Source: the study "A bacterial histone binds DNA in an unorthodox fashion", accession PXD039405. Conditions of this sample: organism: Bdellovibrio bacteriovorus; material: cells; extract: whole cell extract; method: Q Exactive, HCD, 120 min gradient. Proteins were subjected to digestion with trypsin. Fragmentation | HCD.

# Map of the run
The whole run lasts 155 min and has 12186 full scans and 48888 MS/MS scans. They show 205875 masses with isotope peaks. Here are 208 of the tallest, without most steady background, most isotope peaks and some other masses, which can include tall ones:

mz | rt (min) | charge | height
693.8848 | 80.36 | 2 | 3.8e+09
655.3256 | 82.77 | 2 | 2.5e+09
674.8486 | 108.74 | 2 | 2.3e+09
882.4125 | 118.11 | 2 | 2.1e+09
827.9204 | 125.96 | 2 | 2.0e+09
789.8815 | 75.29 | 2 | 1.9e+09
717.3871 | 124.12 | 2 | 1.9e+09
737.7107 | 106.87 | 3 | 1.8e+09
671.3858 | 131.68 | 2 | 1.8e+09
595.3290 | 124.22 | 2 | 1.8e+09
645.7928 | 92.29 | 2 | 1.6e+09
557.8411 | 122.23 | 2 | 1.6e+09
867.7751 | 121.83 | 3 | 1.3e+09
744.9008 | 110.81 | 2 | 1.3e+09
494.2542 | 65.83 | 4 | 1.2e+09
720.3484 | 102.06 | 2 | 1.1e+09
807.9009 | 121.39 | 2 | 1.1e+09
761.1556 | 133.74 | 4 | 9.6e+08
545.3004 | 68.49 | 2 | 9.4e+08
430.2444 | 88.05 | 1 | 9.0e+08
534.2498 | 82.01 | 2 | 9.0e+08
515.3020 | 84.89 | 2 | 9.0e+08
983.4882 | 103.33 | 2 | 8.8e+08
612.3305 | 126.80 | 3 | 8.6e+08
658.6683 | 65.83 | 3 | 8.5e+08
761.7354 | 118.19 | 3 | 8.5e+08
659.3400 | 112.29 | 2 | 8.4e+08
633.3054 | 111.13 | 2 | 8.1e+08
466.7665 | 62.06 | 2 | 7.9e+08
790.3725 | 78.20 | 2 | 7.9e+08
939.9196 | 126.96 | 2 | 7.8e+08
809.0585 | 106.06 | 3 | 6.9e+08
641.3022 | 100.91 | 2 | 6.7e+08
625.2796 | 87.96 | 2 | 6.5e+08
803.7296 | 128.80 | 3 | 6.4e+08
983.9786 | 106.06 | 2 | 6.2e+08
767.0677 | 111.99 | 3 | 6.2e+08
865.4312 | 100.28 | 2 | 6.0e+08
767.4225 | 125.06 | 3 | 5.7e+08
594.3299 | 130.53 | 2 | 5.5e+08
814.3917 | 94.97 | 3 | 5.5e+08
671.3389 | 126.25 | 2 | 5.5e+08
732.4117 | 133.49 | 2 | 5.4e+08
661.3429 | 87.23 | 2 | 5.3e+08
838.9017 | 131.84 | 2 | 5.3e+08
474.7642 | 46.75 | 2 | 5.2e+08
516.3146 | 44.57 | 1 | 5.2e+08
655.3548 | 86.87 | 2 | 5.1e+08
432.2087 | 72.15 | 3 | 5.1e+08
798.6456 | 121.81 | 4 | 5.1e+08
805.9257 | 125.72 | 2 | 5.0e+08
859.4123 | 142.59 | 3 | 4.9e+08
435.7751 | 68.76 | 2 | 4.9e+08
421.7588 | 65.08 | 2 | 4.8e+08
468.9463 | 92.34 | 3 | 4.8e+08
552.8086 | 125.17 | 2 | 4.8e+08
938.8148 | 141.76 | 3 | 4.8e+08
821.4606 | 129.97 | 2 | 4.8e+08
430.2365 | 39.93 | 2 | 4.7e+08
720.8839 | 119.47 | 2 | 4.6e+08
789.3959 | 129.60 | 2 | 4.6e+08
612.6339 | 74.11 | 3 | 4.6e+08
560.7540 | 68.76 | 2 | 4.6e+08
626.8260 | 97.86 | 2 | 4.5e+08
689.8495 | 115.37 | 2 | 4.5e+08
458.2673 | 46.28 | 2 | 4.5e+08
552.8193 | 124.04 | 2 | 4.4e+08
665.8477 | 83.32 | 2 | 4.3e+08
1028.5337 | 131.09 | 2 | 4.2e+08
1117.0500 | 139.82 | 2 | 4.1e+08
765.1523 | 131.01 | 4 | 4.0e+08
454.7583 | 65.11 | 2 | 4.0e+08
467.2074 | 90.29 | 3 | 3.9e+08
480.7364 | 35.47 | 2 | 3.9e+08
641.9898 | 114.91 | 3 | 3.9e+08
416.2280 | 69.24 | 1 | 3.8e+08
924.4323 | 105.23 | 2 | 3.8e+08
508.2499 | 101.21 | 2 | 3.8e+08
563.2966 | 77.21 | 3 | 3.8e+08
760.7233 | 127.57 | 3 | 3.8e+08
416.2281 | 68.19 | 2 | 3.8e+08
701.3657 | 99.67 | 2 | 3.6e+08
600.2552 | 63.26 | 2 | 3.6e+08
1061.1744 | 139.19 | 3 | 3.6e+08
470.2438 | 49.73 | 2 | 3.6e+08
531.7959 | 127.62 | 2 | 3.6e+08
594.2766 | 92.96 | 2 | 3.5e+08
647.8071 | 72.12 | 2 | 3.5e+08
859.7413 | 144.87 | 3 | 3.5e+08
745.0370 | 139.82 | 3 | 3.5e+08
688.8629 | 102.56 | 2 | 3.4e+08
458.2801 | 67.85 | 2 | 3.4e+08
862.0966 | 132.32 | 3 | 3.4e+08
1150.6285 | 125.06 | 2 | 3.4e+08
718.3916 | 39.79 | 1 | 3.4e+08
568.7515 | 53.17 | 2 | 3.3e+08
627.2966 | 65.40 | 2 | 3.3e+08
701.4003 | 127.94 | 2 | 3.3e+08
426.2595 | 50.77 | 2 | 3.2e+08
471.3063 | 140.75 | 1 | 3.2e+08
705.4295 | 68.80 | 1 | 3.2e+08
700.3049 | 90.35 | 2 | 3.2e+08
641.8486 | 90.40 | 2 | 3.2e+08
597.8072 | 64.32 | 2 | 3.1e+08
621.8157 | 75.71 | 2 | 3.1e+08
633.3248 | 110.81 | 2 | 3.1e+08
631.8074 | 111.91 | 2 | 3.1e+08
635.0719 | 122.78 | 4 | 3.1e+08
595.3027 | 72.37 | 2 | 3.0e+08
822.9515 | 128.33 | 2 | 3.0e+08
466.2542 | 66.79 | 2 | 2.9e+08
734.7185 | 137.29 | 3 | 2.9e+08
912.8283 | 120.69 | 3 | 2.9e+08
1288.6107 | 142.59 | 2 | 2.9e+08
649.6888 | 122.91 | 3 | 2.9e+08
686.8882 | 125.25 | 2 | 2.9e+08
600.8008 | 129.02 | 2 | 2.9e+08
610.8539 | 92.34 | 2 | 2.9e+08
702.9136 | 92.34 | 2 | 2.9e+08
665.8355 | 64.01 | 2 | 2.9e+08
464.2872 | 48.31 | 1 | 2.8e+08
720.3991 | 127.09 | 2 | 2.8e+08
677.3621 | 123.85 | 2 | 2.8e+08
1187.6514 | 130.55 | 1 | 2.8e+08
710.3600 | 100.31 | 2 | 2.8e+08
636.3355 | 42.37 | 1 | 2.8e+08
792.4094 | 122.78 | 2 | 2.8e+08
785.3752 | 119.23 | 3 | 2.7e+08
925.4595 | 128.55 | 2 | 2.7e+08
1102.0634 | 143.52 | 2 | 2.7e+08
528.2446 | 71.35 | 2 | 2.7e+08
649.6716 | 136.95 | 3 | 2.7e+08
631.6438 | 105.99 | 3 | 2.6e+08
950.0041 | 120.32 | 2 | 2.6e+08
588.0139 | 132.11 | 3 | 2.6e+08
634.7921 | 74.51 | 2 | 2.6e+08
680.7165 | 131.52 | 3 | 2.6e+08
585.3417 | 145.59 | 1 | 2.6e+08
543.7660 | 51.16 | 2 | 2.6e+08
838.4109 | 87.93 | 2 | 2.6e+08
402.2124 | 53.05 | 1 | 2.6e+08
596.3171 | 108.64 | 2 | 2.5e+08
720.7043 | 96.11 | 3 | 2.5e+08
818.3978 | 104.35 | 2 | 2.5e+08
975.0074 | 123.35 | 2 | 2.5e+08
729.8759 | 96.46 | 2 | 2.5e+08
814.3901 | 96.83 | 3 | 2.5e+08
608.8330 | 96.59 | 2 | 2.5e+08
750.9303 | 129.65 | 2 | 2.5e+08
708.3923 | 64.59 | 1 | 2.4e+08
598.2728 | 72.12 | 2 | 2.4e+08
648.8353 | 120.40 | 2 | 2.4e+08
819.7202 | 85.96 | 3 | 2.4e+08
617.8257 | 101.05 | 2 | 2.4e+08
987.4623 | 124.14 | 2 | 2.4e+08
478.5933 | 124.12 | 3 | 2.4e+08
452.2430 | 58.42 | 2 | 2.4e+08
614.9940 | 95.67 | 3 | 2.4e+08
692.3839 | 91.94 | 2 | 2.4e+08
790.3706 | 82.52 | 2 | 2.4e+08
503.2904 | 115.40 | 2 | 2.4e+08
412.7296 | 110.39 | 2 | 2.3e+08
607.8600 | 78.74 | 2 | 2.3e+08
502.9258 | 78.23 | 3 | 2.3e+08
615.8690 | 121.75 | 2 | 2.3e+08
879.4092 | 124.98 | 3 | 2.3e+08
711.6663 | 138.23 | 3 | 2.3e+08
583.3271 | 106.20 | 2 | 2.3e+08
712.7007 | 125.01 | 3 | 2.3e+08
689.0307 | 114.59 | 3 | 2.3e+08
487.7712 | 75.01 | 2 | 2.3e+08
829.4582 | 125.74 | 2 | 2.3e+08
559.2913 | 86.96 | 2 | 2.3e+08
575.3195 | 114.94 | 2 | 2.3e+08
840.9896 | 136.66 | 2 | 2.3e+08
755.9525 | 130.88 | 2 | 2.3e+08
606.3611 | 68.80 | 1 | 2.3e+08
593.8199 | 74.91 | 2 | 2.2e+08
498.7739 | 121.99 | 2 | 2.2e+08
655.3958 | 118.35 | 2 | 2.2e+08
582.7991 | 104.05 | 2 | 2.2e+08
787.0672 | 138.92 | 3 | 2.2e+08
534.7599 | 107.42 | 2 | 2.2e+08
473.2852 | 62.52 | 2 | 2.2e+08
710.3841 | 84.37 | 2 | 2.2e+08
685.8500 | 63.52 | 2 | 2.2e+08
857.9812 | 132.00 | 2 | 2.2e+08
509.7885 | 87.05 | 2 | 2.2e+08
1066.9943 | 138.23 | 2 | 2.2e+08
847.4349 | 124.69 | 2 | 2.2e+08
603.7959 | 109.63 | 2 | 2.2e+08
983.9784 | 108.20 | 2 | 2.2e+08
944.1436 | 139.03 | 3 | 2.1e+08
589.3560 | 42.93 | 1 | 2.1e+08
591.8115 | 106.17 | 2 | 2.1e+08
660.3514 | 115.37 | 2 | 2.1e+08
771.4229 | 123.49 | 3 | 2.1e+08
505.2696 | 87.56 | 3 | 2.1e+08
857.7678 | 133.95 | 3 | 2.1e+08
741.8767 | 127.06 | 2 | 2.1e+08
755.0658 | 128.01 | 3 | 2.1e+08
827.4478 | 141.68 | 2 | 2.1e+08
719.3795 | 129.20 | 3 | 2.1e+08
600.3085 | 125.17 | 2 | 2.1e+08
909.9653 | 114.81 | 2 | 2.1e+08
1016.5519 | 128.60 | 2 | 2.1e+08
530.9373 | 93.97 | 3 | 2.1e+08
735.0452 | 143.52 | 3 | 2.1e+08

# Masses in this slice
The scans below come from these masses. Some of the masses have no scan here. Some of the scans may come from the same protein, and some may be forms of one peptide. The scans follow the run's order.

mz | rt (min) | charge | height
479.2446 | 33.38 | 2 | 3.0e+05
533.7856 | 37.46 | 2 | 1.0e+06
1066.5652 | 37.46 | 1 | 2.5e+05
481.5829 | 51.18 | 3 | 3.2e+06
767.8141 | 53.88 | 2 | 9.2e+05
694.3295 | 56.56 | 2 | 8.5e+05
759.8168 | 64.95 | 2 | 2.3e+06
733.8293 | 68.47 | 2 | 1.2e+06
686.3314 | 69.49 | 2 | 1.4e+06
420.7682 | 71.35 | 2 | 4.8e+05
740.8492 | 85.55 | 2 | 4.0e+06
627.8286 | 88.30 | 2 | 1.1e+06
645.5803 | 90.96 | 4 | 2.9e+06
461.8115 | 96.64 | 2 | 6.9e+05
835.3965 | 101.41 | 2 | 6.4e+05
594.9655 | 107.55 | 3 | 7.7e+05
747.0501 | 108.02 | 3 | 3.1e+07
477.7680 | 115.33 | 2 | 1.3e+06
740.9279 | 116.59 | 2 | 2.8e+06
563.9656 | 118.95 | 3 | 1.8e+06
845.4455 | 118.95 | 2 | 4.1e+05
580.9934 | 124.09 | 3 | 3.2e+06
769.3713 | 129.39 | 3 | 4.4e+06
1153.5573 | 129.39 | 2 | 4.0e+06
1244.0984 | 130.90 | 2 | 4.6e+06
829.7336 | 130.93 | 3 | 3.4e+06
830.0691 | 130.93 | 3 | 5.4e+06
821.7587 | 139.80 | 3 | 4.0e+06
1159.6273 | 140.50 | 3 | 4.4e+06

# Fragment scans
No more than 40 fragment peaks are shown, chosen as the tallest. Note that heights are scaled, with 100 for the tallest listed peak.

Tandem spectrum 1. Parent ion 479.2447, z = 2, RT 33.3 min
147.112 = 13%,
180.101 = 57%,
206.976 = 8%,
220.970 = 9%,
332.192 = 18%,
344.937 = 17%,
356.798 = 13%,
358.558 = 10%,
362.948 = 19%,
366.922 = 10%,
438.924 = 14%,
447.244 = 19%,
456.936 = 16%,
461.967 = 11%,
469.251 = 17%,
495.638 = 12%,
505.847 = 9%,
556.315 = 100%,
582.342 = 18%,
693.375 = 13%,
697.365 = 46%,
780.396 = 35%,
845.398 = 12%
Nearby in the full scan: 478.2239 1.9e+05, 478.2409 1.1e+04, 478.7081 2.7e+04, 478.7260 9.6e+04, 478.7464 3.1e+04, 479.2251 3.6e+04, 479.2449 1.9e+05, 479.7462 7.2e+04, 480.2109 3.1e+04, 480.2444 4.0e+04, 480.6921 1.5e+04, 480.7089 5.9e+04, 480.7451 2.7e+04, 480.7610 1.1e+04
Marked peaks: 147.112: y1, 332.192: y3, 447.244: parent-64^2+, 469.251: y4, 582.342: y5, 697.365: y6, 780.396: y7-64
ID: LM[Oxidation]DLHGQK
Posterior probability: 0.99

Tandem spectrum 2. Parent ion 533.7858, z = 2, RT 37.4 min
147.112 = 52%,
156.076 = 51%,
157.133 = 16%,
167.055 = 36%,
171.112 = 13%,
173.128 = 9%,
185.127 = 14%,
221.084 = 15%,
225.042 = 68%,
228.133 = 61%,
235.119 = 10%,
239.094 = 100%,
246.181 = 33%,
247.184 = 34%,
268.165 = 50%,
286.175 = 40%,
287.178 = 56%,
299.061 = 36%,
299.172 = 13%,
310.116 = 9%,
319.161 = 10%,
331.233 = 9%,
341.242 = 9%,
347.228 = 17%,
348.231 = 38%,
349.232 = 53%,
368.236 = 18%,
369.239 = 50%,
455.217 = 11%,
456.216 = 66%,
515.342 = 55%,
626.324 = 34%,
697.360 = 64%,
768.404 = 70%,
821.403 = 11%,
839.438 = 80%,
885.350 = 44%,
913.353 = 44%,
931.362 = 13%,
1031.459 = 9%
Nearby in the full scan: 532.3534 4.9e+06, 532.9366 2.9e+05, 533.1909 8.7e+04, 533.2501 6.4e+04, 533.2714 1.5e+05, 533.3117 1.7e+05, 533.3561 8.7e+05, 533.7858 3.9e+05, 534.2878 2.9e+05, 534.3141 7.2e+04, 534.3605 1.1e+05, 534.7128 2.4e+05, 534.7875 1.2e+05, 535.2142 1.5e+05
Marked peaks: 147.112: y1, 228.133: b3, 299.172: b4, 310.116: HGD internal, 319.161: y3, 456.216: y4, 626.324: y6, 697.360: y7, 768.404: y8, 839.438: y9
ID: AGVAAAGIHGDK
Posterior probability: 0.99

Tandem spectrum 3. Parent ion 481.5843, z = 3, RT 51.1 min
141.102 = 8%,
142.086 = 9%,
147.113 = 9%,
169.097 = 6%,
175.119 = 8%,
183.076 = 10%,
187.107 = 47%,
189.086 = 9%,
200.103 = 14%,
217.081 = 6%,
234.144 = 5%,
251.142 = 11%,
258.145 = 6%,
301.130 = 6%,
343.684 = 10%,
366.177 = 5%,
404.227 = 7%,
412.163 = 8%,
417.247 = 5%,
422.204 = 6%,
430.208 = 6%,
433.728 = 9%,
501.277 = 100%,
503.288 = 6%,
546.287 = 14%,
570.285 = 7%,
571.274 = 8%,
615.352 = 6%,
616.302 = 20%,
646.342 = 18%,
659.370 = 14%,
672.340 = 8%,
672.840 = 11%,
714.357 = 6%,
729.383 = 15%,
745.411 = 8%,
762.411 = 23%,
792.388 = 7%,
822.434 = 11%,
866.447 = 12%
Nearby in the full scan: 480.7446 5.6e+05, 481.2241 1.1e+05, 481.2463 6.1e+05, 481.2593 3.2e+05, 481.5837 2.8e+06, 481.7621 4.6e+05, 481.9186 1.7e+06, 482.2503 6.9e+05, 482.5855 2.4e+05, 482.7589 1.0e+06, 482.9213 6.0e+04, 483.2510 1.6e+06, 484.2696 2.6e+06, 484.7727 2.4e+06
Marked peaks: no assignments
ID: unassigned

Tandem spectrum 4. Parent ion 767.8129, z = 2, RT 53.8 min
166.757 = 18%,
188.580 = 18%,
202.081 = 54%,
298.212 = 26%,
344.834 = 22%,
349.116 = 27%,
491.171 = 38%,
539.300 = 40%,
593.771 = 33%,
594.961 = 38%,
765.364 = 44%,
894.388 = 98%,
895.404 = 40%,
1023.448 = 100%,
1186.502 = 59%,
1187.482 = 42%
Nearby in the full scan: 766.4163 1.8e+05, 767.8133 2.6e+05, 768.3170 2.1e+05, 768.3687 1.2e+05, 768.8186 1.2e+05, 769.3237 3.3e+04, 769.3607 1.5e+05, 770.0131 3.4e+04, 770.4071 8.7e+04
Marked peaks: 202.081: b2, 349.116: b3, 765.364: y7, 894.388: y8, 1023.448: y9, 1186.502: y10
ID: SNM[Oxidation]YEESDLSSEK
Posterior probability: 0.90

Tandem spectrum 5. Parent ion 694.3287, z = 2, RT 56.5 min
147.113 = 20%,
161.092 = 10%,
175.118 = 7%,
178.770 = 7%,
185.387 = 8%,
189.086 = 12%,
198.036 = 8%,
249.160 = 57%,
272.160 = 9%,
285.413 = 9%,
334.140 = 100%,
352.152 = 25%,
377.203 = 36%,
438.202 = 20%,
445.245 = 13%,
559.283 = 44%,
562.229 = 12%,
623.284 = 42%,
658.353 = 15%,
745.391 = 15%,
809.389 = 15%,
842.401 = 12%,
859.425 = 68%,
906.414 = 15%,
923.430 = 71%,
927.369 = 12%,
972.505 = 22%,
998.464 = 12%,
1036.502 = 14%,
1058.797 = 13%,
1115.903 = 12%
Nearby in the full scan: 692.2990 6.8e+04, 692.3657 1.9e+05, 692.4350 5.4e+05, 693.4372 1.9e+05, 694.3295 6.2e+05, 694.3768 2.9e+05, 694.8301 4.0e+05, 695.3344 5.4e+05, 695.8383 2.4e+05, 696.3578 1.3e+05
Marked peaks: 147.113: y1, 161.092: a2, 189.086: b2, 334.140: b3-18, 352.152: b3, 438.202: y4, 445.245: y5-64, 559.283: y6-64, 623.284: y6, 658.353: y7-64, 745.391: y8-64, 809.389: y8, 859.425: y9-64, 906.414: y9-17, 923.430: y9, 1036.502: y10
ID: TSYINSVNAGSM[Oxidation]K
Posterior probability: 0.99

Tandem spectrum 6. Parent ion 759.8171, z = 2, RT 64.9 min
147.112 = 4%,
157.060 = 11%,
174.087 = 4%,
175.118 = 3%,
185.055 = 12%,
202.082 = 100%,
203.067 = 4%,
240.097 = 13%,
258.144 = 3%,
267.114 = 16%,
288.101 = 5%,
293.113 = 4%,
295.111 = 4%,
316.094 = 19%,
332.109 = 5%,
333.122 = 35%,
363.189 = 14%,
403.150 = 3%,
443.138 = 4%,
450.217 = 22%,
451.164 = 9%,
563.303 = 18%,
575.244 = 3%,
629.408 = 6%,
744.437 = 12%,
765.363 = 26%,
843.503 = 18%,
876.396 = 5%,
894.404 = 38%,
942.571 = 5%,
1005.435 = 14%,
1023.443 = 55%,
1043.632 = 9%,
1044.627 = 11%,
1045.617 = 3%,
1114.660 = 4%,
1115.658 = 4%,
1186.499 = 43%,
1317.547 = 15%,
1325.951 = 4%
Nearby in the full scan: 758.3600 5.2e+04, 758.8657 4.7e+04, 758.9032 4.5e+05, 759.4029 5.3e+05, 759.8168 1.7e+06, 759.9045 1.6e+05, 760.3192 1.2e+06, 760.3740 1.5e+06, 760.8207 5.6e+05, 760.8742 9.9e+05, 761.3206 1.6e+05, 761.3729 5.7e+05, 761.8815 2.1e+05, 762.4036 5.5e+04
Compared with scan 4, the neutral mass is about 15.99 Da lighter. The peaks in common include scan 4's b2, y7, y8, y9 and y10. Moved by the same mass: scan 4's b3 to 333.122.
Marked peaks: 147.112: y1, 174.087: a2, 185.055: b2-17, 202.082: b2, 203.067: SD internal, 258.144: y2-18, 267.114: MY-28 internal, 293.113: YE internal, 295.111: MY internal, 316.094: b3-17, 332.109: ESD internal, 333.122: b3, 363.189: y3, 450.217: y4, 563.303: y5, 765.363: y7, 876.396: y8-18, 894.404: y8, 1005.435: y9-18, 1023.443: y9, 1186.499: y10, 1317.547: y11
ID: SNMYEESDLSSEK
Posterior probability: 0.99

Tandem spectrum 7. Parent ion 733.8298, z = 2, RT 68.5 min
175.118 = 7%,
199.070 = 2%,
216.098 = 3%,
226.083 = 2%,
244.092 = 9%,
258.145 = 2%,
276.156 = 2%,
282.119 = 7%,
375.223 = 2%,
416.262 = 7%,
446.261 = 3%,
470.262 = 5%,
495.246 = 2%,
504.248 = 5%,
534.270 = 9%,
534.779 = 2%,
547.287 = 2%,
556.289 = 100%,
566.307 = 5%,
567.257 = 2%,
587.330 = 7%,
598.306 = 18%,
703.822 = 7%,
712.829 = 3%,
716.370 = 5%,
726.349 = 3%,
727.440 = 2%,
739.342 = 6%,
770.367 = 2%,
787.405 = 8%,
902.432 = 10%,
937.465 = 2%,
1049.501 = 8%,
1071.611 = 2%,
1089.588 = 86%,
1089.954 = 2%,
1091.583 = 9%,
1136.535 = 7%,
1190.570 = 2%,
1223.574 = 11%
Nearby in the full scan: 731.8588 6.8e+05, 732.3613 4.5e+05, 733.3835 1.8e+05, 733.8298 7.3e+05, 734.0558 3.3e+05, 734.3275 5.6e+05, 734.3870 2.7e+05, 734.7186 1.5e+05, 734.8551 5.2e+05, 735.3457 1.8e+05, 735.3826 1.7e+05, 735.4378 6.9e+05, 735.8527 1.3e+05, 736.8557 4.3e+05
Marked peaks: 175.118: y1, 216.098: a2, 226.083: b2-18, 244.092: b2, 587.330: y5, 716.370: y6, 787.405: y7, 902.432: y8, 1049.501: y9, 1136.535: y10, 1223.574: y11
ID: NESSFDAEANINR
Posterior probability: 0.99

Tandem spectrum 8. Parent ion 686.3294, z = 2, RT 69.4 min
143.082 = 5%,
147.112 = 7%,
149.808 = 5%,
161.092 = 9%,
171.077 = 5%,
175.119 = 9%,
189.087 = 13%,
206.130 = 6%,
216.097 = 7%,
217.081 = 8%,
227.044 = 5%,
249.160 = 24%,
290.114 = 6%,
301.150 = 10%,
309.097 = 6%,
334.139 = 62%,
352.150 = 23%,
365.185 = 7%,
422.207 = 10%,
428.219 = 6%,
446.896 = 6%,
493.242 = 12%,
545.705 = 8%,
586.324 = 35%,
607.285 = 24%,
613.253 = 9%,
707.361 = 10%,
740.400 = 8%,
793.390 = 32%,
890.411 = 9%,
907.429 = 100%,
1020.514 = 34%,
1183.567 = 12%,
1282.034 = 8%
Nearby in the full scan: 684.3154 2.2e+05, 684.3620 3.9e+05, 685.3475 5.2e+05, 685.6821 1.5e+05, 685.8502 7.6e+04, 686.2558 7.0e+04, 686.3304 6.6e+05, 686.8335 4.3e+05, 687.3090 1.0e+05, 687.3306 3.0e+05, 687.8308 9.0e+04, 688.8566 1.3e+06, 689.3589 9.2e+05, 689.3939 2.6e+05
Compared with scan 5, the neutral mass is about 16.00 Da lighter. The peaks in common include that scan's b2, b3 and y1. Moved by the same mass: scan 5's y4 to 422.207, y6 to 607.285, y8 to 793.390, y9 to 907.429, y10 to 1020.514.
Marked peaks: 147.112: y1, 161.092: a2, 171.077: b2-18, 189.087: b2, 216.097: AGS internal, 301.150: NSV internal, 334.139: b3-18, 352.150: b3, 365.185: y3, 422.207: y4, 493.242: y5, 607.285: y6, 793.390: y8, 890.411: y9-17, 907.429: y9, 1020.514: y10, 1183.567: y11
ID: TSYINSVNAGSMK
Posterior probability: 0.99

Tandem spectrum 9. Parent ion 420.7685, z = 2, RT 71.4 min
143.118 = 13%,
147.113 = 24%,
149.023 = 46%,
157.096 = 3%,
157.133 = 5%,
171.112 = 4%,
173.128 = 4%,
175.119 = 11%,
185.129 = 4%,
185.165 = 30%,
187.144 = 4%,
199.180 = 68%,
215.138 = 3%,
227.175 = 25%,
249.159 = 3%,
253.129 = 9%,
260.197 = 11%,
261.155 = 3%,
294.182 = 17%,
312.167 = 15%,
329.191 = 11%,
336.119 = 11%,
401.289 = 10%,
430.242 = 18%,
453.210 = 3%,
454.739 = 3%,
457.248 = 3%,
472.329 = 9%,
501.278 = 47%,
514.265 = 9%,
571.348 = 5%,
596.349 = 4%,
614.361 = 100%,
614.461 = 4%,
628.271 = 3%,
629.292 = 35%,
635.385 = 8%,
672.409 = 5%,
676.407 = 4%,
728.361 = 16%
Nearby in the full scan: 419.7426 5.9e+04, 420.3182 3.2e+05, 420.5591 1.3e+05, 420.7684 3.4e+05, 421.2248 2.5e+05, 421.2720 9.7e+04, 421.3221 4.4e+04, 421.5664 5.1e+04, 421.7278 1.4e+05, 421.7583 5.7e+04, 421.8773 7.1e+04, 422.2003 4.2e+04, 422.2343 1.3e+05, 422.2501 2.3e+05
Marked peaks: 157.133: IA-28 internal, 175.119: y1, 185.129: IA internal, 199.180: a2, 227.175: b2, 312.167: y3-17, 329.191: y3, 430.242: y4, 501.278: y5, 596.349: y6-18, 614.361: y6
ID: ILIATPGR
Posterior probability: 0.85
Also possible: LIIATPGR [0.10]

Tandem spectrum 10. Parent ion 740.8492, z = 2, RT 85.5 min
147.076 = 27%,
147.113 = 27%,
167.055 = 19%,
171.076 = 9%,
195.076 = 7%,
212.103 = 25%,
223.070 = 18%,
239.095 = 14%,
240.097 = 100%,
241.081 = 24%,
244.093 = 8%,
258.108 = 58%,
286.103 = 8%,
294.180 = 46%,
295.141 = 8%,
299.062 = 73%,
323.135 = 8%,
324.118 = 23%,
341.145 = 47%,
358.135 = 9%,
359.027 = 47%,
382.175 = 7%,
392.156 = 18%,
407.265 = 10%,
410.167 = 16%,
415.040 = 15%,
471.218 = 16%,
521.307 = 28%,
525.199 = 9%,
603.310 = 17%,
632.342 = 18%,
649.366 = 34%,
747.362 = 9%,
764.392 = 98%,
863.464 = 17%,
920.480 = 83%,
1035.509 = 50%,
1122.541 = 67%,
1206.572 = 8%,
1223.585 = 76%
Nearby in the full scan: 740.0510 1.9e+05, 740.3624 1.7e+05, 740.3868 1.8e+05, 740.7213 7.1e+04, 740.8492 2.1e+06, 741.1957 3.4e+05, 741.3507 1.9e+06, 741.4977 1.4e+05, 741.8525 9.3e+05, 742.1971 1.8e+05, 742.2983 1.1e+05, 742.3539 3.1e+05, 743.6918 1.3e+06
Marked peaks: 147.113: y1, 240.097: b2-18, 241.081: b2-17, 244.093: DQ internal, 258.108: b2, 294.180: y2, 341.145: b3-18, 358.135: DQN internal, 407.265: y3, 471.218: DQNL internal, 521.307: y4, 632.342: y5-17, 649.366: y5, 747.362: y6-17, 764.392: y6, 863.464: y7, 920.480: y8, 1035.509: y9, 1122.541: y10, 1206.572: y11-17, 1223.585: y11
ID: EQTSDGVDQNLFK
Posterior probability: 0.99

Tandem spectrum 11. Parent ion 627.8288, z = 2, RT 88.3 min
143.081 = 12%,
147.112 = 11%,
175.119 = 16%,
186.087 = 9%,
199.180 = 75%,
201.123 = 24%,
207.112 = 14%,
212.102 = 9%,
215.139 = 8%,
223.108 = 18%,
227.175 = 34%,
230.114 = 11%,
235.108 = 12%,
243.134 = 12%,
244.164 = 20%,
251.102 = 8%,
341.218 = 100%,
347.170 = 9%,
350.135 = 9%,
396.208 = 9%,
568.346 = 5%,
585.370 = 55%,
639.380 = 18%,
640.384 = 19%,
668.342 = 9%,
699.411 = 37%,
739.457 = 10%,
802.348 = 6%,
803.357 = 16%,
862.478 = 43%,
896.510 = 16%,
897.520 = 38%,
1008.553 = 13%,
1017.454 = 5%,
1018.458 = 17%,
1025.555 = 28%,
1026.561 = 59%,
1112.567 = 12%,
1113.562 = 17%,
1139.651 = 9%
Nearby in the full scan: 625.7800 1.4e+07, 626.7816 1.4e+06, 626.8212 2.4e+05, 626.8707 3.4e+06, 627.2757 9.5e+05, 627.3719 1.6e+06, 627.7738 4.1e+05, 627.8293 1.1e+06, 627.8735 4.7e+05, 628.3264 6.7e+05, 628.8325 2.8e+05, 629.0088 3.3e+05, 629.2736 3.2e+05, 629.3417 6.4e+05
Marked peaks: 143.081: b2, 175.119: y1, 212.102: b3-18, 230.114: b3, 568.346: y5-17, 585.370: y5, 699.411: y6, 862.478: y7, 1025.555: y8, 1112.567: y9, 1113.562: y9 M+1
ID: AASYYNPSLLR
Posterior probability: 0.99

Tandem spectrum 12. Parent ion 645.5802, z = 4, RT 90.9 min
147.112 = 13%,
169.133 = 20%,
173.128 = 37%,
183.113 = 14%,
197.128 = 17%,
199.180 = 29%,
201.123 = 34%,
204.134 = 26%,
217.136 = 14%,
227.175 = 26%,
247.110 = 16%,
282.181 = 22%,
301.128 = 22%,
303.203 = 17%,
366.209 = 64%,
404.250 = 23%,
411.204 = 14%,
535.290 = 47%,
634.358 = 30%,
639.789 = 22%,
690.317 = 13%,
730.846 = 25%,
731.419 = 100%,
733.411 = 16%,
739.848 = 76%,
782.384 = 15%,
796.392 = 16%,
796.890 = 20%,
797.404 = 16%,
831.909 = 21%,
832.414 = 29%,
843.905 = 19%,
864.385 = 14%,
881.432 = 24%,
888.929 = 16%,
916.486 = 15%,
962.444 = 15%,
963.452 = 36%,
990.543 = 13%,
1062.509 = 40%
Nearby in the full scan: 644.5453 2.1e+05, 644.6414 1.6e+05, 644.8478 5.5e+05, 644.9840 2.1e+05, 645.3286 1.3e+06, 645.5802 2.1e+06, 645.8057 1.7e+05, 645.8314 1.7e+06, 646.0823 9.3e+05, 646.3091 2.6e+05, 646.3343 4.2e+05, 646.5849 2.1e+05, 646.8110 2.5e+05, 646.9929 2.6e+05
Marked peaks: 147.112: y1, 169.133: PV-28 internal, 173.128: a2, 183.113: b2-18, 197.128: PV internal, 201.123: b2, 204.134: y2, 282.181: b3-18, 303.203: y3, 366.209: y7^2+, 404.250: y4, 535.290: y5, 634.358: y6, 730.846: b13-18^2+, 739.848: b13^2+, 796.392: b14^2+, 796.890: b14^2+ M+1, 831.909: b15^2+, 832.414: b15^2+ M+1, 888.929: b16^2+, 916.486: y9
ID: VTVVEDHPFHSTEIANAPVMTVGK at M+1
Posterior probability: 0.99

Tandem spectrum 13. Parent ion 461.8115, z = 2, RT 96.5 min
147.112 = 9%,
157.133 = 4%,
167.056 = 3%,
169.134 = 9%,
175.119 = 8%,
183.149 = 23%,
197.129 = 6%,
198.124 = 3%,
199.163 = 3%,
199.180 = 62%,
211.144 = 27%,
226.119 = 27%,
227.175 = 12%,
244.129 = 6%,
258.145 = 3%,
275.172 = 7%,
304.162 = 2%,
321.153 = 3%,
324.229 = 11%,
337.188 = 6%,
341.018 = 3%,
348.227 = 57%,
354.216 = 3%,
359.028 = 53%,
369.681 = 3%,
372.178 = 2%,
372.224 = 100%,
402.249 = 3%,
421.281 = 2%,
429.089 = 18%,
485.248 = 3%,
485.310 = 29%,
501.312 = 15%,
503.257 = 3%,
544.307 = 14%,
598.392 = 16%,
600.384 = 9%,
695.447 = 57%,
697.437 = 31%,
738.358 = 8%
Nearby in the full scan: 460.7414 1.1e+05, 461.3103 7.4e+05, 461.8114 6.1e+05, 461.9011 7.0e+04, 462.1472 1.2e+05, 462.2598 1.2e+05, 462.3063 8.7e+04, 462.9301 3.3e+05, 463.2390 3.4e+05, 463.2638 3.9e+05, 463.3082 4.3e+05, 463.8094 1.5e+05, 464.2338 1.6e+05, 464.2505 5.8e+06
Marked peaks: 147.112: y1, 183.149: LP-28 internal, 198.124: PQ-28 internal, 199.180: a2, 211.144: LP internal, 226.119: PQ internal, 227.175: b2, 258.145: y2-17, 275.172: y2, 324.229: b3, 348.227: y6^2+, 354.216: y3-18, 372.224: y3, 421.281: PLLP internal, 485.310: y4, 598.392: y5, 695.447: y6
ID: ILPLLPQK at M+1
Posterior probability: 0.99

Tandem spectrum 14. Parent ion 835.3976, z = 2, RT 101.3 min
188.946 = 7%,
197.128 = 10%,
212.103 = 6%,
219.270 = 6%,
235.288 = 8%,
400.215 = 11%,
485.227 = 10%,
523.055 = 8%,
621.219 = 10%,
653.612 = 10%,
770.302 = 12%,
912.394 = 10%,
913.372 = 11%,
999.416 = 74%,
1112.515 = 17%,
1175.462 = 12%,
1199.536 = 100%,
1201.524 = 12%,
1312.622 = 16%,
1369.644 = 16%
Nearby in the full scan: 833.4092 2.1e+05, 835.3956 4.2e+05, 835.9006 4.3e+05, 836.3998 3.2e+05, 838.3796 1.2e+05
Marked peaks: 912.394: y7, 999.416: y8, 1112.515: y9, 1199.536: y10, 1312.622: y11, 1369.644: y12
ID: AGATGISISFC[Carbamidomethyl]TAEER
Posterior probability: 0.90

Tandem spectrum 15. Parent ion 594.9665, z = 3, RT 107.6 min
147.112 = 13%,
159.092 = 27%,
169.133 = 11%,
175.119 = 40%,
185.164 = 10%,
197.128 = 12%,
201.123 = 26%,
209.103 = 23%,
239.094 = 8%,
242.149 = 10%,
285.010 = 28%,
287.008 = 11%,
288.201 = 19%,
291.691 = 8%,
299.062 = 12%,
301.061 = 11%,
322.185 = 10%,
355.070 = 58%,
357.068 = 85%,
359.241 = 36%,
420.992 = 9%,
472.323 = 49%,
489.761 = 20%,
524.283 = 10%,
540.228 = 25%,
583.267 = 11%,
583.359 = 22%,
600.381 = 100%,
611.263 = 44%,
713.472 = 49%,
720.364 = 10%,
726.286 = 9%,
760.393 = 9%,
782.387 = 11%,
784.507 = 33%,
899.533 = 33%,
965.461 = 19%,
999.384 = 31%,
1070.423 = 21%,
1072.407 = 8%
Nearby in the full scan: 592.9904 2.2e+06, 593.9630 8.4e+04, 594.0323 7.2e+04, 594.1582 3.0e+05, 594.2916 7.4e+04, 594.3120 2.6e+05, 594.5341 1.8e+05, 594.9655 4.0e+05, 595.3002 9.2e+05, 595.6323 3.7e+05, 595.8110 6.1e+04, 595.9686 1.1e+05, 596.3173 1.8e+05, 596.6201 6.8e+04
Marked peaks: no assignments
ID: no peptide assigned

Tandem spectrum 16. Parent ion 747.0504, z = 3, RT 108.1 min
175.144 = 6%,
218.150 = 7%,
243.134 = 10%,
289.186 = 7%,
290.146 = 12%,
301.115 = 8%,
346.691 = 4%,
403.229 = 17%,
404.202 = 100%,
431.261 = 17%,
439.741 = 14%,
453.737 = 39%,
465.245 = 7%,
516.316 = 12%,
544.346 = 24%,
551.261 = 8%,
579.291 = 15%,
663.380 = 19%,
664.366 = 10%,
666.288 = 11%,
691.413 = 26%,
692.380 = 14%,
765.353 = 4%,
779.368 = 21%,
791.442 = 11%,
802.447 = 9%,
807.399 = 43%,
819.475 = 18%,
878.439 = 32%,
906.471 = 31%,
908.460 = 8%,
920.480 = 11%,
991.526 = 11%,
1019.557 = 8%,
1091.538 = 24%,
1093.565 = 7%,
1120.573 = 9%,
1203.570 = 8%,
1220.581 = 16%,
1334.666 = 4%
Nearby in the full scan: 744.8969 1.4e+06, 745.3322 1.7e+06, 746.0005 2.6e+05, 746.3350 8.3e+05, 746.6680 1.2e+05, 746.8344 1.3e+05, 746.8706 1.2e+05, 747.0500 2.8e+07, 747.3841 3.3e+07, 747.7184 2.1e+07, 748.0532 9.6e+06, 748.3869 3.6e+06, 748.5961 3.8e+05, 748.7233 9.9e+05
Marked peaks: 218.150: y2, 289.186: y3, 403.229: y4, 404.202: y7^2+, 807.399: y7, 920.480: y8
ID: LSSLQNMAGRFNLKEM[Oxidation]NAAK
Posterior probability: 0.70

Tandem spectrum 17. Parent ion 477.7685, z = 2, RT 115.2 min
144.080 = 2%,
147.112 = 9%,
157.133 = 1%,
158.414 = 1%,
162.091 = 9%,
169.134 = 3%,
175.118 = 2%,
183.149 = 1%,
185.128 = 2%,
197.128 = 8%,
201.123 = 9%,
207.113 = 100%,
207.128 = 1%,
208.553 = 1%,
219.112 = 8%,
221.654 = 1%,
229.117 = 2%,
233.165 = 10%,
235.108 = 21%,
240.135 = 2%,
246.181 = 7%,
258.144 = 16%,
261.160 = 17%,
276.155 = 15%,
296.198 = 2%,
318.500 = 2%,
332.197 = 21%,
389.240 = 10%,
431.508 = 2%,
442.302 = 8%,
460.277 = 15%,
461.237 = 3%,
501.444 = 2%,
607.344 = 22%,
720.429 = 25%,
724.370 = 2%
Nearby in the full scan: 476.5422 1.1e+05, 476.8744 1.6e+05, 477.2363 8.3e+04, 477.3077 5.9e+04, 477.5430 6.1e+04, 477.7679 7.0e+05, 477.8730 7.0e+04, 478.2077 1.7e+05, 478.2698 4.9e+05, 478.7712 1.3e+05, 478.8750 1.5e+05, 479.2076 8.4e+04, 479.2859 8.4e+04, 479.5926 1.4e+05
Marked peaks: 147.112: y1, 157.133: AI-28 internal, 185.128: AI internal, 207.113: a2, 219.112: FA internal, 233.165: FL-28 internal, 235.108: b2, 258.144: y2-18, 261.160: FL internal, 276.155: y2, 332.197: LFA internal, 389.240: y3, 460.277: y4, 461.237: FAIE internal, 607.344: y5, 720.429: y6
ID: SFLFAIEK
Posterior probability: 0.99

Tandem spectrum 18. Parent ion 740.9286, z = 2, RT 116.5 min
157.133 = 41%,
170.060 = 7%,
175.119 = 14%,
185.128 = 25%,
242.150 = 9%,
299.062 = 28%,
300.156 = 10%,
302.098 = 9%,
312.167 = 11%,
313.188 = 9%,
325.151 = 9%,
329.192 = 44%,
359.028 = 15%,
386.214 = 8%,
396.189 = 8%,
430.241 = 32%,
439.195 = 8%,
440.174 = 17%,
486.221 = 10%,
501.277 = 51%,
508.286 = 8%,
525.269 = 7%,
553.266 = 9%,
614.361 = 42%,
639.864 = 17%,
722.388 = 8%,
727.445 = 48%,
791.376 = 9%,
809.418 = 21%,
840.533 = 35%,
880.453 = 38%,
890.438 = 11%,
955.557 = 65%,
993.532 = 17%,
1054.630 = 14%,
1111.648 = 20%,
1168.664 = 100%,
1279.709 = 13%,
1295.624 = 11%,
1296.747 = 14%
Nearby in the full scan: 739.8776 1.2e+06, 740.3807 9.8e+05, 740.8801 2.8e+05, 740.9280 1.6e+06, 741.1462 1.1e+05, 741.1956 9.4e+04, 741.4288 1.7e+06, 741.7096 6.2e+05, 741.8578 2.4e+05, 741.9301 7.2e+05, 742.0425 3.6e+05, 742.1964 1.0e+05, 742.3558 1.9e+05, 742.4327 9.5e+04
Relative to scan 9, this peptide measures about 640.32 Da heavier. The peaks in common include that scan's y1, y3, y4, y5 and y6.
Marked peaks: 157.133: a2, 175.119: y1, 185.128: b2, 242.150: LQ internal, 312.167: y3-17, 313.188: b3, 329.192: y3, 430.241: y4, 501.277: y5, 508.286: b6-18, 614.361: y6, 639.864: y13-18^2+, 727.445: y7, 840.533: y8, 955.557: y9, 1054.630: y10, 1111.648: y11, 1168.664: y12, 1279.709: y13-17
ID: ALQGGVDILIATPGR
Posterior probability: 0.99

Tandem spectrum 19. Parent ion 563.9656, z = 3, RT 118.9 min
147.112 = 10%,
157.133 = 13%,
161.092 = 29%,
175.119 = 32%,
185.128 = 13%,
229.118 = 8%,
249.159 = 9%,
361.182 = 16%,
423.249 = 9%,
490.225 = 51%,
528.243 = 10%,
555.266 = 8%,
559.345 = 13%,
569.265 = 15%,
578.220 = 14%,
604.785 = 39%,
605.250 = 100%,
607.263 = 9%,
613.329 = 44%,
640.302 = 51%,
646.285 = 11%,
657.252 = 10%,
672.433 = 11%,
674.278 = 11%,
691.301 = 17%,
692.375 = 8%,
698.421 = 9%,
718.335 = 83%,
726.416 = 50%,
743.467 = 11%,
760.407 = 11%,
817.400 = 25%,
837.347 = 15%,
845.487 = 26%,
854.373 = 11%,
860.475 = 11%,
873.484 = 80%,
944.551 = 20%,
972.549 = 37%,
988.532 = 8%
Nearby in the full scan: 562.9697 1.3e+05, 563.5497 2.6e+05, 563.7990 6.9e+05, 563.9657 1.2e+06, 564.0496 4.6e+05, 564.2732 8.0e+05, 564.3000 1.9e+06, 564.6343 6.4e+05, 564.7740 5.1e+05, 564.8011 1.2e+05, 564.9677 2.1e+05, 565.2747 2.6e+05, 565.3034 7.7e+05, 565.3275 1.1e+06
Marked peaks: 175.119: y1, 229.118: b2, 361.182: y3, 490.225: y4, 605.250: y5, 613.329: b5, 698.421: a6, 718.335: y6, 726.416: b6, 817.400: y7, 845.487: a7, 873.484: b7, 944.551: a8, 972.549: b8
ID: LDRVEIFVLDEADR
Posterior probability: 0.99

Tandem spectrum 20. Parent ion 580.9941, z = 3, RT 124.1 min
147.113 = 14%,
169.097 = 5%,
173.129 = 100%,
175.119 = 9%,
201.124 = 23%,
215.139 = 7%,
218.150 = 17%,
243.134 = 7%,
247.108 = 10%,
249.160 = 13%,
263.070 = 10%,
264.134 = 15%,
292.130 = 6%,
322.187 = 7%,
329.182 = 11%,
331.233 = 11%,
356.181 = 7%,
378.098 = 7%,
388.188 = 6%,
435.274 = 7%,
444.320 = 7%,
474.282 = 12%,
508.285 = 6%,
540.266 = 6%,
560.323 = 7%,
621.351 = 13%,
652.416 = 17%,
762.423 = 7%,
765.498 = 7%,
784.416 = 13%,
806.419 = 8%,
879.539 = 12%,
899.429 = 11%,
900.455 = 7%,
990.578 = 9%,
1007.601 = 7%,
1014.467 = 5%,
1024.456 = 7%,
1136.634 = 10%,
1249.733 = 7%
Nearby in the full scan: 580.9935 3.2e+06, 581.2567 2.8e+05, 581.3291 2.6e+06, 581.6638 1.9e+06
Marked peaks: 147.113: y1, 173.129: a2, 201.124: b2, 215.139: LE-28 internal, 218.150: y2, 243.134: LE internal, 264.134: QY-28 internal, 292.130: QY internal, 322.187: LAH internal, 329.182: b3, 331.233: y3, 435.274: LAHL internal, 444.320: y4, 652.416: y6, 762.423: b13^2+, 765.498: y7, 879.539: y8, 990.578: y9-17, 1007.601: y9, 1136.634: y10, 1249.733: y11
ID: SIQYLEQNLAHLIAK
Posterior probability: 0.99

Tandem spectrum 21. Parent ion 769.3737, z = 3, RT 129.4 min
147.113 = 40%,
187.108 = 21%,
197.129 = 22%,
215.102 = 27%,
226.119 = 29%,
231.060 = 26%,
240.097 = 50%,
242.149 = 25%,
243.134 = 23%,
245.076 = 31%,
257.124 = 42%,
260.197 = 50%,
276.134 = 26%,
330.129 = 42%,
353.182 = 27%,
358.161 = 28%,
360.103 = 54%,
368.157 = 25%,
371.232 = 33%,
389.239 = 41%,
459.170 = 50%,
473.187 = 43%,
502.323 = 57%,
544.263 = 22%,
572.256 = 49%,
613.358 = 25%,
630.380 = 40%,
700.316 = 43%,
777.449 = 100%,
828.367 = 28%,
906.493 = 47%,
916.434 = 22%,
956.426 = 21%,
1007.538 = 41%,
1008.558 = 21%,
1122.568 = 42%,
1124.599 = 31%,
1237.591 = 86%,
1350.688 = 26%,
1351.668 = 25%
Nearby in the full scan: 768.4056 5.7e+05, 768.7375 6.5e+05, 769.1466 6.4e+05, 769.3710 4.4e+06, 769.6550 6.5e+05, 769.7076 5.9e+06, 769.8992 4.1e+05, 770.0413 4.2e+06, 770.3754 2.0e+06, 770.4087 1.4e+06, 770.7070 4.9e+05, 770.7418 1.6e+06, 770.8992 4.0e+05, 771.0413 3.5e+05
Marked peaks: 147.113: y1, 187.108: a2, 215.102: b2, 231.060: DD internal, 242.149: LQ internal, 243.134: EL internal, 245.076: DE internal, 257.124: QQ internal, 260.197: y2, 276.134: FQ internal, 330.129: b3, 358.161: DEL internal, 360.103: DDE internal, 371.232: y3-18, 389.239: y3, 459.170: b4, 473.187: DDEL internal, 502.323: y4, 544.263: a5, 572.256: b5, 613.358: y5-17, 630.380: y5, 700.316: b6, 777.449: y6, 828.367: b7, 906.493: y7, 956.426: b8, 1007.538: y8, 1122.568: y9, 1237.591: y10, 1350.688: y11
ID: VDDELQQQLDDTEFQIELK
Posterior probability: 0.99

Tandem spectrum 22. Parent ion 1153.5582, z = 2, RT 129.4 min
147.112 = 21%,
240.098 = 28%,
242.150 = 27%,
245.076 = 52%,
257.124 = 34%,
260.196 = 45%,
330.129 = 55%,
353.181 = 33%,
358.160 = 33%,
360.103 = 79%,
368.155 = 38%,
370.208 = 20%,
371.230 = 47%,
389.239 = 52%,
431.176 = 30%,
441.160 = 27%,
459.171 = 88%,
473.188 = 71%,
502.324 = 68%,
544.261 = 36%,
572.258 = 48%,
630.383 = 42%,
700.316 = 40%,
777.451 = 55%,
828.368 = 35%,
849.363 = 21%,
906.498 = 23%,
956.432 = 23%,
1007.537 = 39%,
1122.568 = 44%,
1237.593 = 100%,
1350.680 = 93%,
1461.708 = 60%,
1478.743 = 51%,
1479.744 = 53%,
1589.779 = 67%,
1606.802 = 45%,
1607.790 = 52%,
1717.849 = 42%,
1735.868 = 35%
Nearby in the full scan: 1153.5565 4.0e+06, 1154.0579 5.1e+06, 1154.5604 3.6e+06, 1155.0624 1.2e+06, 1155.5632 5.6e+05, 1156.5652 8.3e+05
Same neutral mass as scan 21, in a different charge state and at about the same time. Recurring here: scan 21's y4, y5, y6, y7, y8, y9, y10 and y11.
Marked peaks: 147.112: y1, 242.150: LQ internal, 245.076: DE internal, 257.124: QQ internal, 260.196: y2, 330.129: b3, 358.160: DEL internal, 360.103: DDE internal, 370.208: LQQ internal, 371.230: y3-18, 389.239: y3, 431.176: a4, 441.160: b4-18, 459.171: b4, 473.188: DDEL internal, 502.324: y4, 544.261: a5, 572.258: b5, 630.383: y5, 700.316: b6, 777.451: y6, 828.368: b7, 906.498: y7, 956.432: b8, 1007.537: y8, 1122.568: y9, 1237.593: y10, 1350.680: y11, 1461.708: y12-17, 1478.743: y12, 1479.744: y12 M+1, 1589.779: y13-17, 1606.802: y13
ID: VDDELQQQLDDTEFQIELK
Posterior probability: 0.99

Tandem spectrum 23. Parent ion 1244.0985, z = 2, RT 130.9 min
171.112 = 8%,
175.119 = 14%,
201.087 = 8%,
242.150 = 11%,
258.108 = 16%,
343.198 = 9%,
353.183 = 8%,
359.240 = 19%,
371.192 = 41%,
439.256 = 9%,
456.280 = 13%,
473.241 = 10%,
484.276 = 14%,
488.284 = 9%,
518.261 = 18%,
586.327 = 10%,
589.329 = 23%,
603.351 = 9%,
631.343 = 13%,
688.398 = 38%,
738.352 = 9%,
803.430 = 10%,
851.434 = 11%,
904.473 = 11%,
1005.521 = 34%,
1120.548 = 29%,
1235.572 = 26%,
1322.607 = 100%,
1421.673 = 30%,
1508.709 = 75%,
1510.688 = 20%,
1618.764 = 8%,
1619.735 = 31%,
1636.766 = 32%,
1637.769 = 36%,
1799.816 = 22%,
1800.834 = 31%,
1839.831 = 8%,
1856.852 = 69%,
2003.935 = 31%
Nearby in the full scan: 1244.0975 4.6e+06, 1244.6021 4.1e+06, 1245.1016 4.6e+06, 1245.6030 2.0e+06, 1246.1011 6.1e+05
Marked peaks: 171.112: b2, 175.119: y1, 201.087: AE internal, 242.150: b3, 258.108: GAE internal, 343.198: a4, 353.183: b4-18, 359.240: y3, 371.192: b4, 456.280: a5, 484.276: b5, 488.284: y4, 589.329: y5, 603.351: a6, 631.343: b6, 688.398: y6, 803.430: y7, 851.434: b8, 904.473: y8, 1005.521: y9, 1120.548: y10, 1235.572: y11, 1322.607: y12, 1421.673: y13, 1508.709: y14, 1618.764: y15-18, 1619.735: y15-17, 1636.766: y15, 1637.769: y15 M+1, 1839.831: y17-17, 1856.852: y17, 2003.935: y18
ID: LGAELFGYQSVSDDTTDVTEALR
Posterior probability: 0.99

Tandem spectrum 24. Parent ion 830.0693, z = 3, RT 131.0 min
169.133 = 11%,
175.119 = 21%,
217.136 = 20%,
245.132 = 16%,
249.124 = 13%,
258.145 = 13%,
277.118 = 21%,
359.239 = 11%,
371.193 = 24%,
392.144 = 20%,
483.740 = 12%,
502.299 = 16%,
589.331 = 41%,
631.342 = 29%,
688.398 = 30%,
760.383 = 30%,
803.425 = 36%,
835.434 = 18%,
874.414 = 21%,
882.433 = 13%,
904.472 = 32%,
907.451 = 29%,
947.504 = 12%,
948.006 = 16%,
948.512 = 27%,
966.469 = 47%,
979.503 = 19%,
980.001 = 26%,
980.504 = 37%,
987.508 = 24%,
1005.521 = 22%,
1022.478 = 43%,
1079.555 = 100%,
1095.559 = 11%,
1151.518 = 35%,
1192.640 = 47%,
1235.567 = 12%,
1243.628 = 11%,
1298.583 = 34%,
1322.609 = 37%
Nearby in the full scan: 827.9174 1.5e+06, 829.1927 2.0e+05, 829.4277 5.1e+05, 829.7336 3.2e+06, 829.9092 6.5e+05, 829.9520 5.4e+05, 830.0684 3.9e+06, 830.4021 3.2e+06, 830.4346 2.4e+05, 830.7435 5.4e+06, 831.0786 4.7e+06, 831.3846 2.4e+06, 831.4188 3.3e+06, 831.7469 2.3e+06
Marked peaks: 175.119: y1, 359.239: y3, 371.193: b4, 589.331: y5, 631.342: b6, 688.398: y6, 803.425: y7, 904.472: y8, 987.508: y9-18, 1005.521: y9, 1235.567: y11, 1322.609: y12
ID: LGAELFGYQSVSDDTTDVTEALR at M+1
Posterior probability: 0.99

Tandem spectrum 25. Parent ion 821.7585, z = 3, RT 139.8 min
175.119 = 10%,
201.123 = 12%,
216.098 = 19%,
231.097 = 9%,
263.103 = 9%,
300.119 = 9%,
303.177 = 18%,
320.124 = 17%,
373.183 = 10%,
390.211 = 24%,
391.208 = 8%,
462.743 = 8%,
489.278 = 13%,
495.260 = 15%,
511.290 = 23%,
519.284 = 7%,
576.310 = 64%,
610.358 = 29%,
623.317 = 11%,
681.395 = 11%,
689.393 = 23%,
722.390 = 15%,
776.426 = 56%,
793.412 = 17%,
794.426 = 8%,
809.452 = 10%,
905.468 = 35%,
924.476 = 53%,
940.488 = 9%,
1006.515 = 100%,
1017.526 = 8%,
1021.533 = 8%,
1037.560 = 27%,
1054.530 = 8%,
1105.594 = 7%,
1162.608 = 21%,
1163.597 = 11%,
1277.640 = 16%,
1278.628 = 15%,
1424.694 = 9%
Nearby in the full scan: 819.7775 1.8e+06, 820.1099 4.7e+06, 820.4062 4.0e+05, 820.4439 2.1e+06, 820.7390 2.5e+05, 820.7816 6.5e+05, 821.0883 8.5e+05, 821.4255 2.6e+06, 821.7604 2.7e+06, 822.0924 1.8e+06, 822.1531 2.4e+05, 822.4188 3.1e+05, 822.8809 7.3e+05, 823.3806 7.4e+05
Marked peaks: no assignments
ID: not identified

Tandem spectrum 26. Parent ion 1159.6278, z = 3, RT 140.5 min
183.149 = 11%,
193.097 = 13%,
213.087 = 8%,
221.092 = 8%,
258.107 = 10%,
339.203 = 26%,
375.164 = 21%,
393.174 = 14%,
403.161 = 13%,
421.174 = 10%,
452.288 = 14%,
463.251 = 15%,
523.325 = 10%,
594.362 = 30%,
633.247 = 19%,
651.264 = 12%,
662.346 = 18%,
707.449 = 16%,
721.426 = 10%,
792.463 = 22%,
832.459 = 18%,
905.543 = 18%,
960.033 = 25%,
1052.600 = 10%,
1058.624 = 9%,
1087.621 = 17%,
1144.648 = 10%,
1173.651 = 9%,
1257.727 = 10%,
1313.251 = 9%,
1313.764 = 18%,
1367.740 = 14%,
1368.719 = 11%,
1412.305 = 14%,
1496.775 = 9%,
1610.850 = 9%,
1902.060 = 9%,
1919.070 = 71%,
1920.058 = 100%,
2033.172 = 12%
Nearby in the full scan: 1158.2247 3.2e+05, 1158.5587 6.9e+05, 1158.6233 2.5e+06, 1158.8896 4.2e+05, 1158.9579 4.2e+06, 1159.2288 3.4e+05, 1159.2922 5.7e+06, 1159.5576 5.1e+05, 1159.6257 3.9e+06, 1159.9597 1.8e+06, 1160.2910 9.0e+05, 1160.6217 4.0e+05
Marked peaks: 193.097: GY-28 internal, 221.092: GY internal, 258.107: b3, 339.203: PIQ internal, 403.161: b4-18, 421.174: b4, 452.288: PIQL internal, 463.251: y5, 523.325: PIQLA internal, 594.362: PIQLAA internal, 633.247: b6-18, 651.264: b6, 662.346: y7, 832.459: y9, 960.033: y19^2+, 1058.624: y11, 1087.621: y22^2+, 1173.651: y12, 1313.251: y26^2+, 1313.764: y26^2+ M+1, 1367.740: y14, 1412.305: y28^2+, 1496.775: y15, 1902.060: y19-17, 1919.070: y19, 1920.058: y19 M+1
ID: EAGYETPTPIQLAAIPVILEGHDLLGIAQTGTGK at M+3
Posterior probability: 0.90

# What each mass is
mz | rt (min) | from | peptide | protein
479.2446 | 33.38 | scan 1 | LM[Oxidation]DLHGQK | rhlE
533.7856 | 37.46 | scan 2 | AGVAAAGIHGDK | rhlE
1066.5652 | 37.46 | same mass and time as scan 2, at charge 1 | AGVAAAGIHGDK | rhlE
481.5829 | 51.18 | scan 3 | unassigned | -
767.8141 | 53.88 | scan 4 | SNM[Oxidation]YEESDLSSEK | Uncharacterized protein (Q6MQK4)
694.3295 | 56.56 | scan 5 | TSYINSVNAGSM[Oxidation]K | Uncharacterized protein (Q6MQK4)
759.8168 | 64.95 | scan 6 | SNMYEESDLSSEK | Uncharacterized protein (Q6MQK4)
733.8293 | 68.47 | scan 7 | NESSFDAEANINR | Uncharacterized protein (Q6MHI8)
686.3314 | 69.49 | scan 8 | TSYINSVNAGSMK | Uncharacterized protein (Q6MQK4)
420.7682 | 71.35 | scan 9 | ILIATPGR | rhlE
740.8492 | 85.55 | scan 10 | EQTSDGVDQNLFK | Uncharacterized protein (Q6MQK4)
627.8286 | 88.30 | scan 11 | AASYYNPSLLR | Uncharacterized protein (Q6MHI8)
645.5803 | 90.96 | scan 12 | VTVVEDHPFHSTEIANAPVMTVGK at M+1 | rhlE
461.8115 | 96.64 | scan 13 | ILPLLPQK at M+1 | rhlE
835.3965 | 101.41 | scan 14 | AGATGISISFC[Carbamidomethyl]TAEER | rhlE
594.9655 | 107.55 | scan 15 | unassigned | -
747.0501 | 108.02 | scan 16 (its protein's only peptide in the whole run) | LSSLQNMAGRFNLKEM[Oxidation]NAAK (uncertain) | Methyltransferase (A0A150WF21), if the peptide is right (rests on one peptide)
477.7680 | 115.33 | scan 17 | SFLFAIEK | rhlE
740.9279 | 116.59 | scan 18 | ALQGGVDILIATPGR | rhlE
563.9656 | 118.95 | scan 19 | LDRVEIFVLDEADR | rhlE
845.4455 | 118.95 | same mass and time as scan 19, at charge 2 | LDRVEIFVLDEADR | rhlE
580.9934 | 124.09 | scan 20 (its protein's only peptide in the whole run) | SIQYLEQNLAHLIAK | Anthranilate synthase component II (Q6MR65) (rests on one peptide)
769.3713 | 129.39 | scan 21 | VDDELQQQLDDTEFQIELK | Uncharacterized protein (Q6MQK4)
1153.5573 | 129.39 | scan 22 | VDDELQQQLDDTEFQIELK | Uncharacterized protein (Q6MQK4)
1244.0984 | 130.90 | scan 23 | LGAELFGYQSVSDDTTDVTEALR | Uncharacterized protein (Q6MQK4)
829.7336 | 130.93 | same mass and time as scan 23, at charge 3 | LGAELFGYQSVSDDTTDVTEALR | Uncharacterized protein (Q6MQK4)
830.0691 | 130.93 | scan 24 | LGAELFGYQSVSDDTTDVTEALR at M+1 | Uncharacterized protein (Q6MQK4)
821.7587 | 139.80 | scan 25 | unassigned | -
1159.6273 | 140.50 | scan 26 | EAGYETPTPIQLAAIPVILEGHDLLGIAQTGTGK at M+3 | rhlE

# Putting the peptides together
- Scans 1, 2, 9, 12, 13, 14, 17, 18, 19 and 26: 10 peptides of DEAD-box ATP-dependent RNA helicase RhpA (rhlE, Q6MR64). These scans cover residues 21-54, 123-145, 149-162, 175-182, 270-281, 341-364 and 370-393 of its 505 residues.
- Scans 4, 5, 6, 8, 10, 21, 22, 23 and 24: 5 peptides of Uncharacterized protein (Bd0462, Q6MQK4). These scans cover residues 203-238, 314-326, 333-345 and 357-375 of its 382 residues.
- Scans 7 and 11: 2 peptides of Uncharacterized protein (Bd3554, Q6MHI8). These scans cover residues 43-53 and 120-132 of its 361 residues.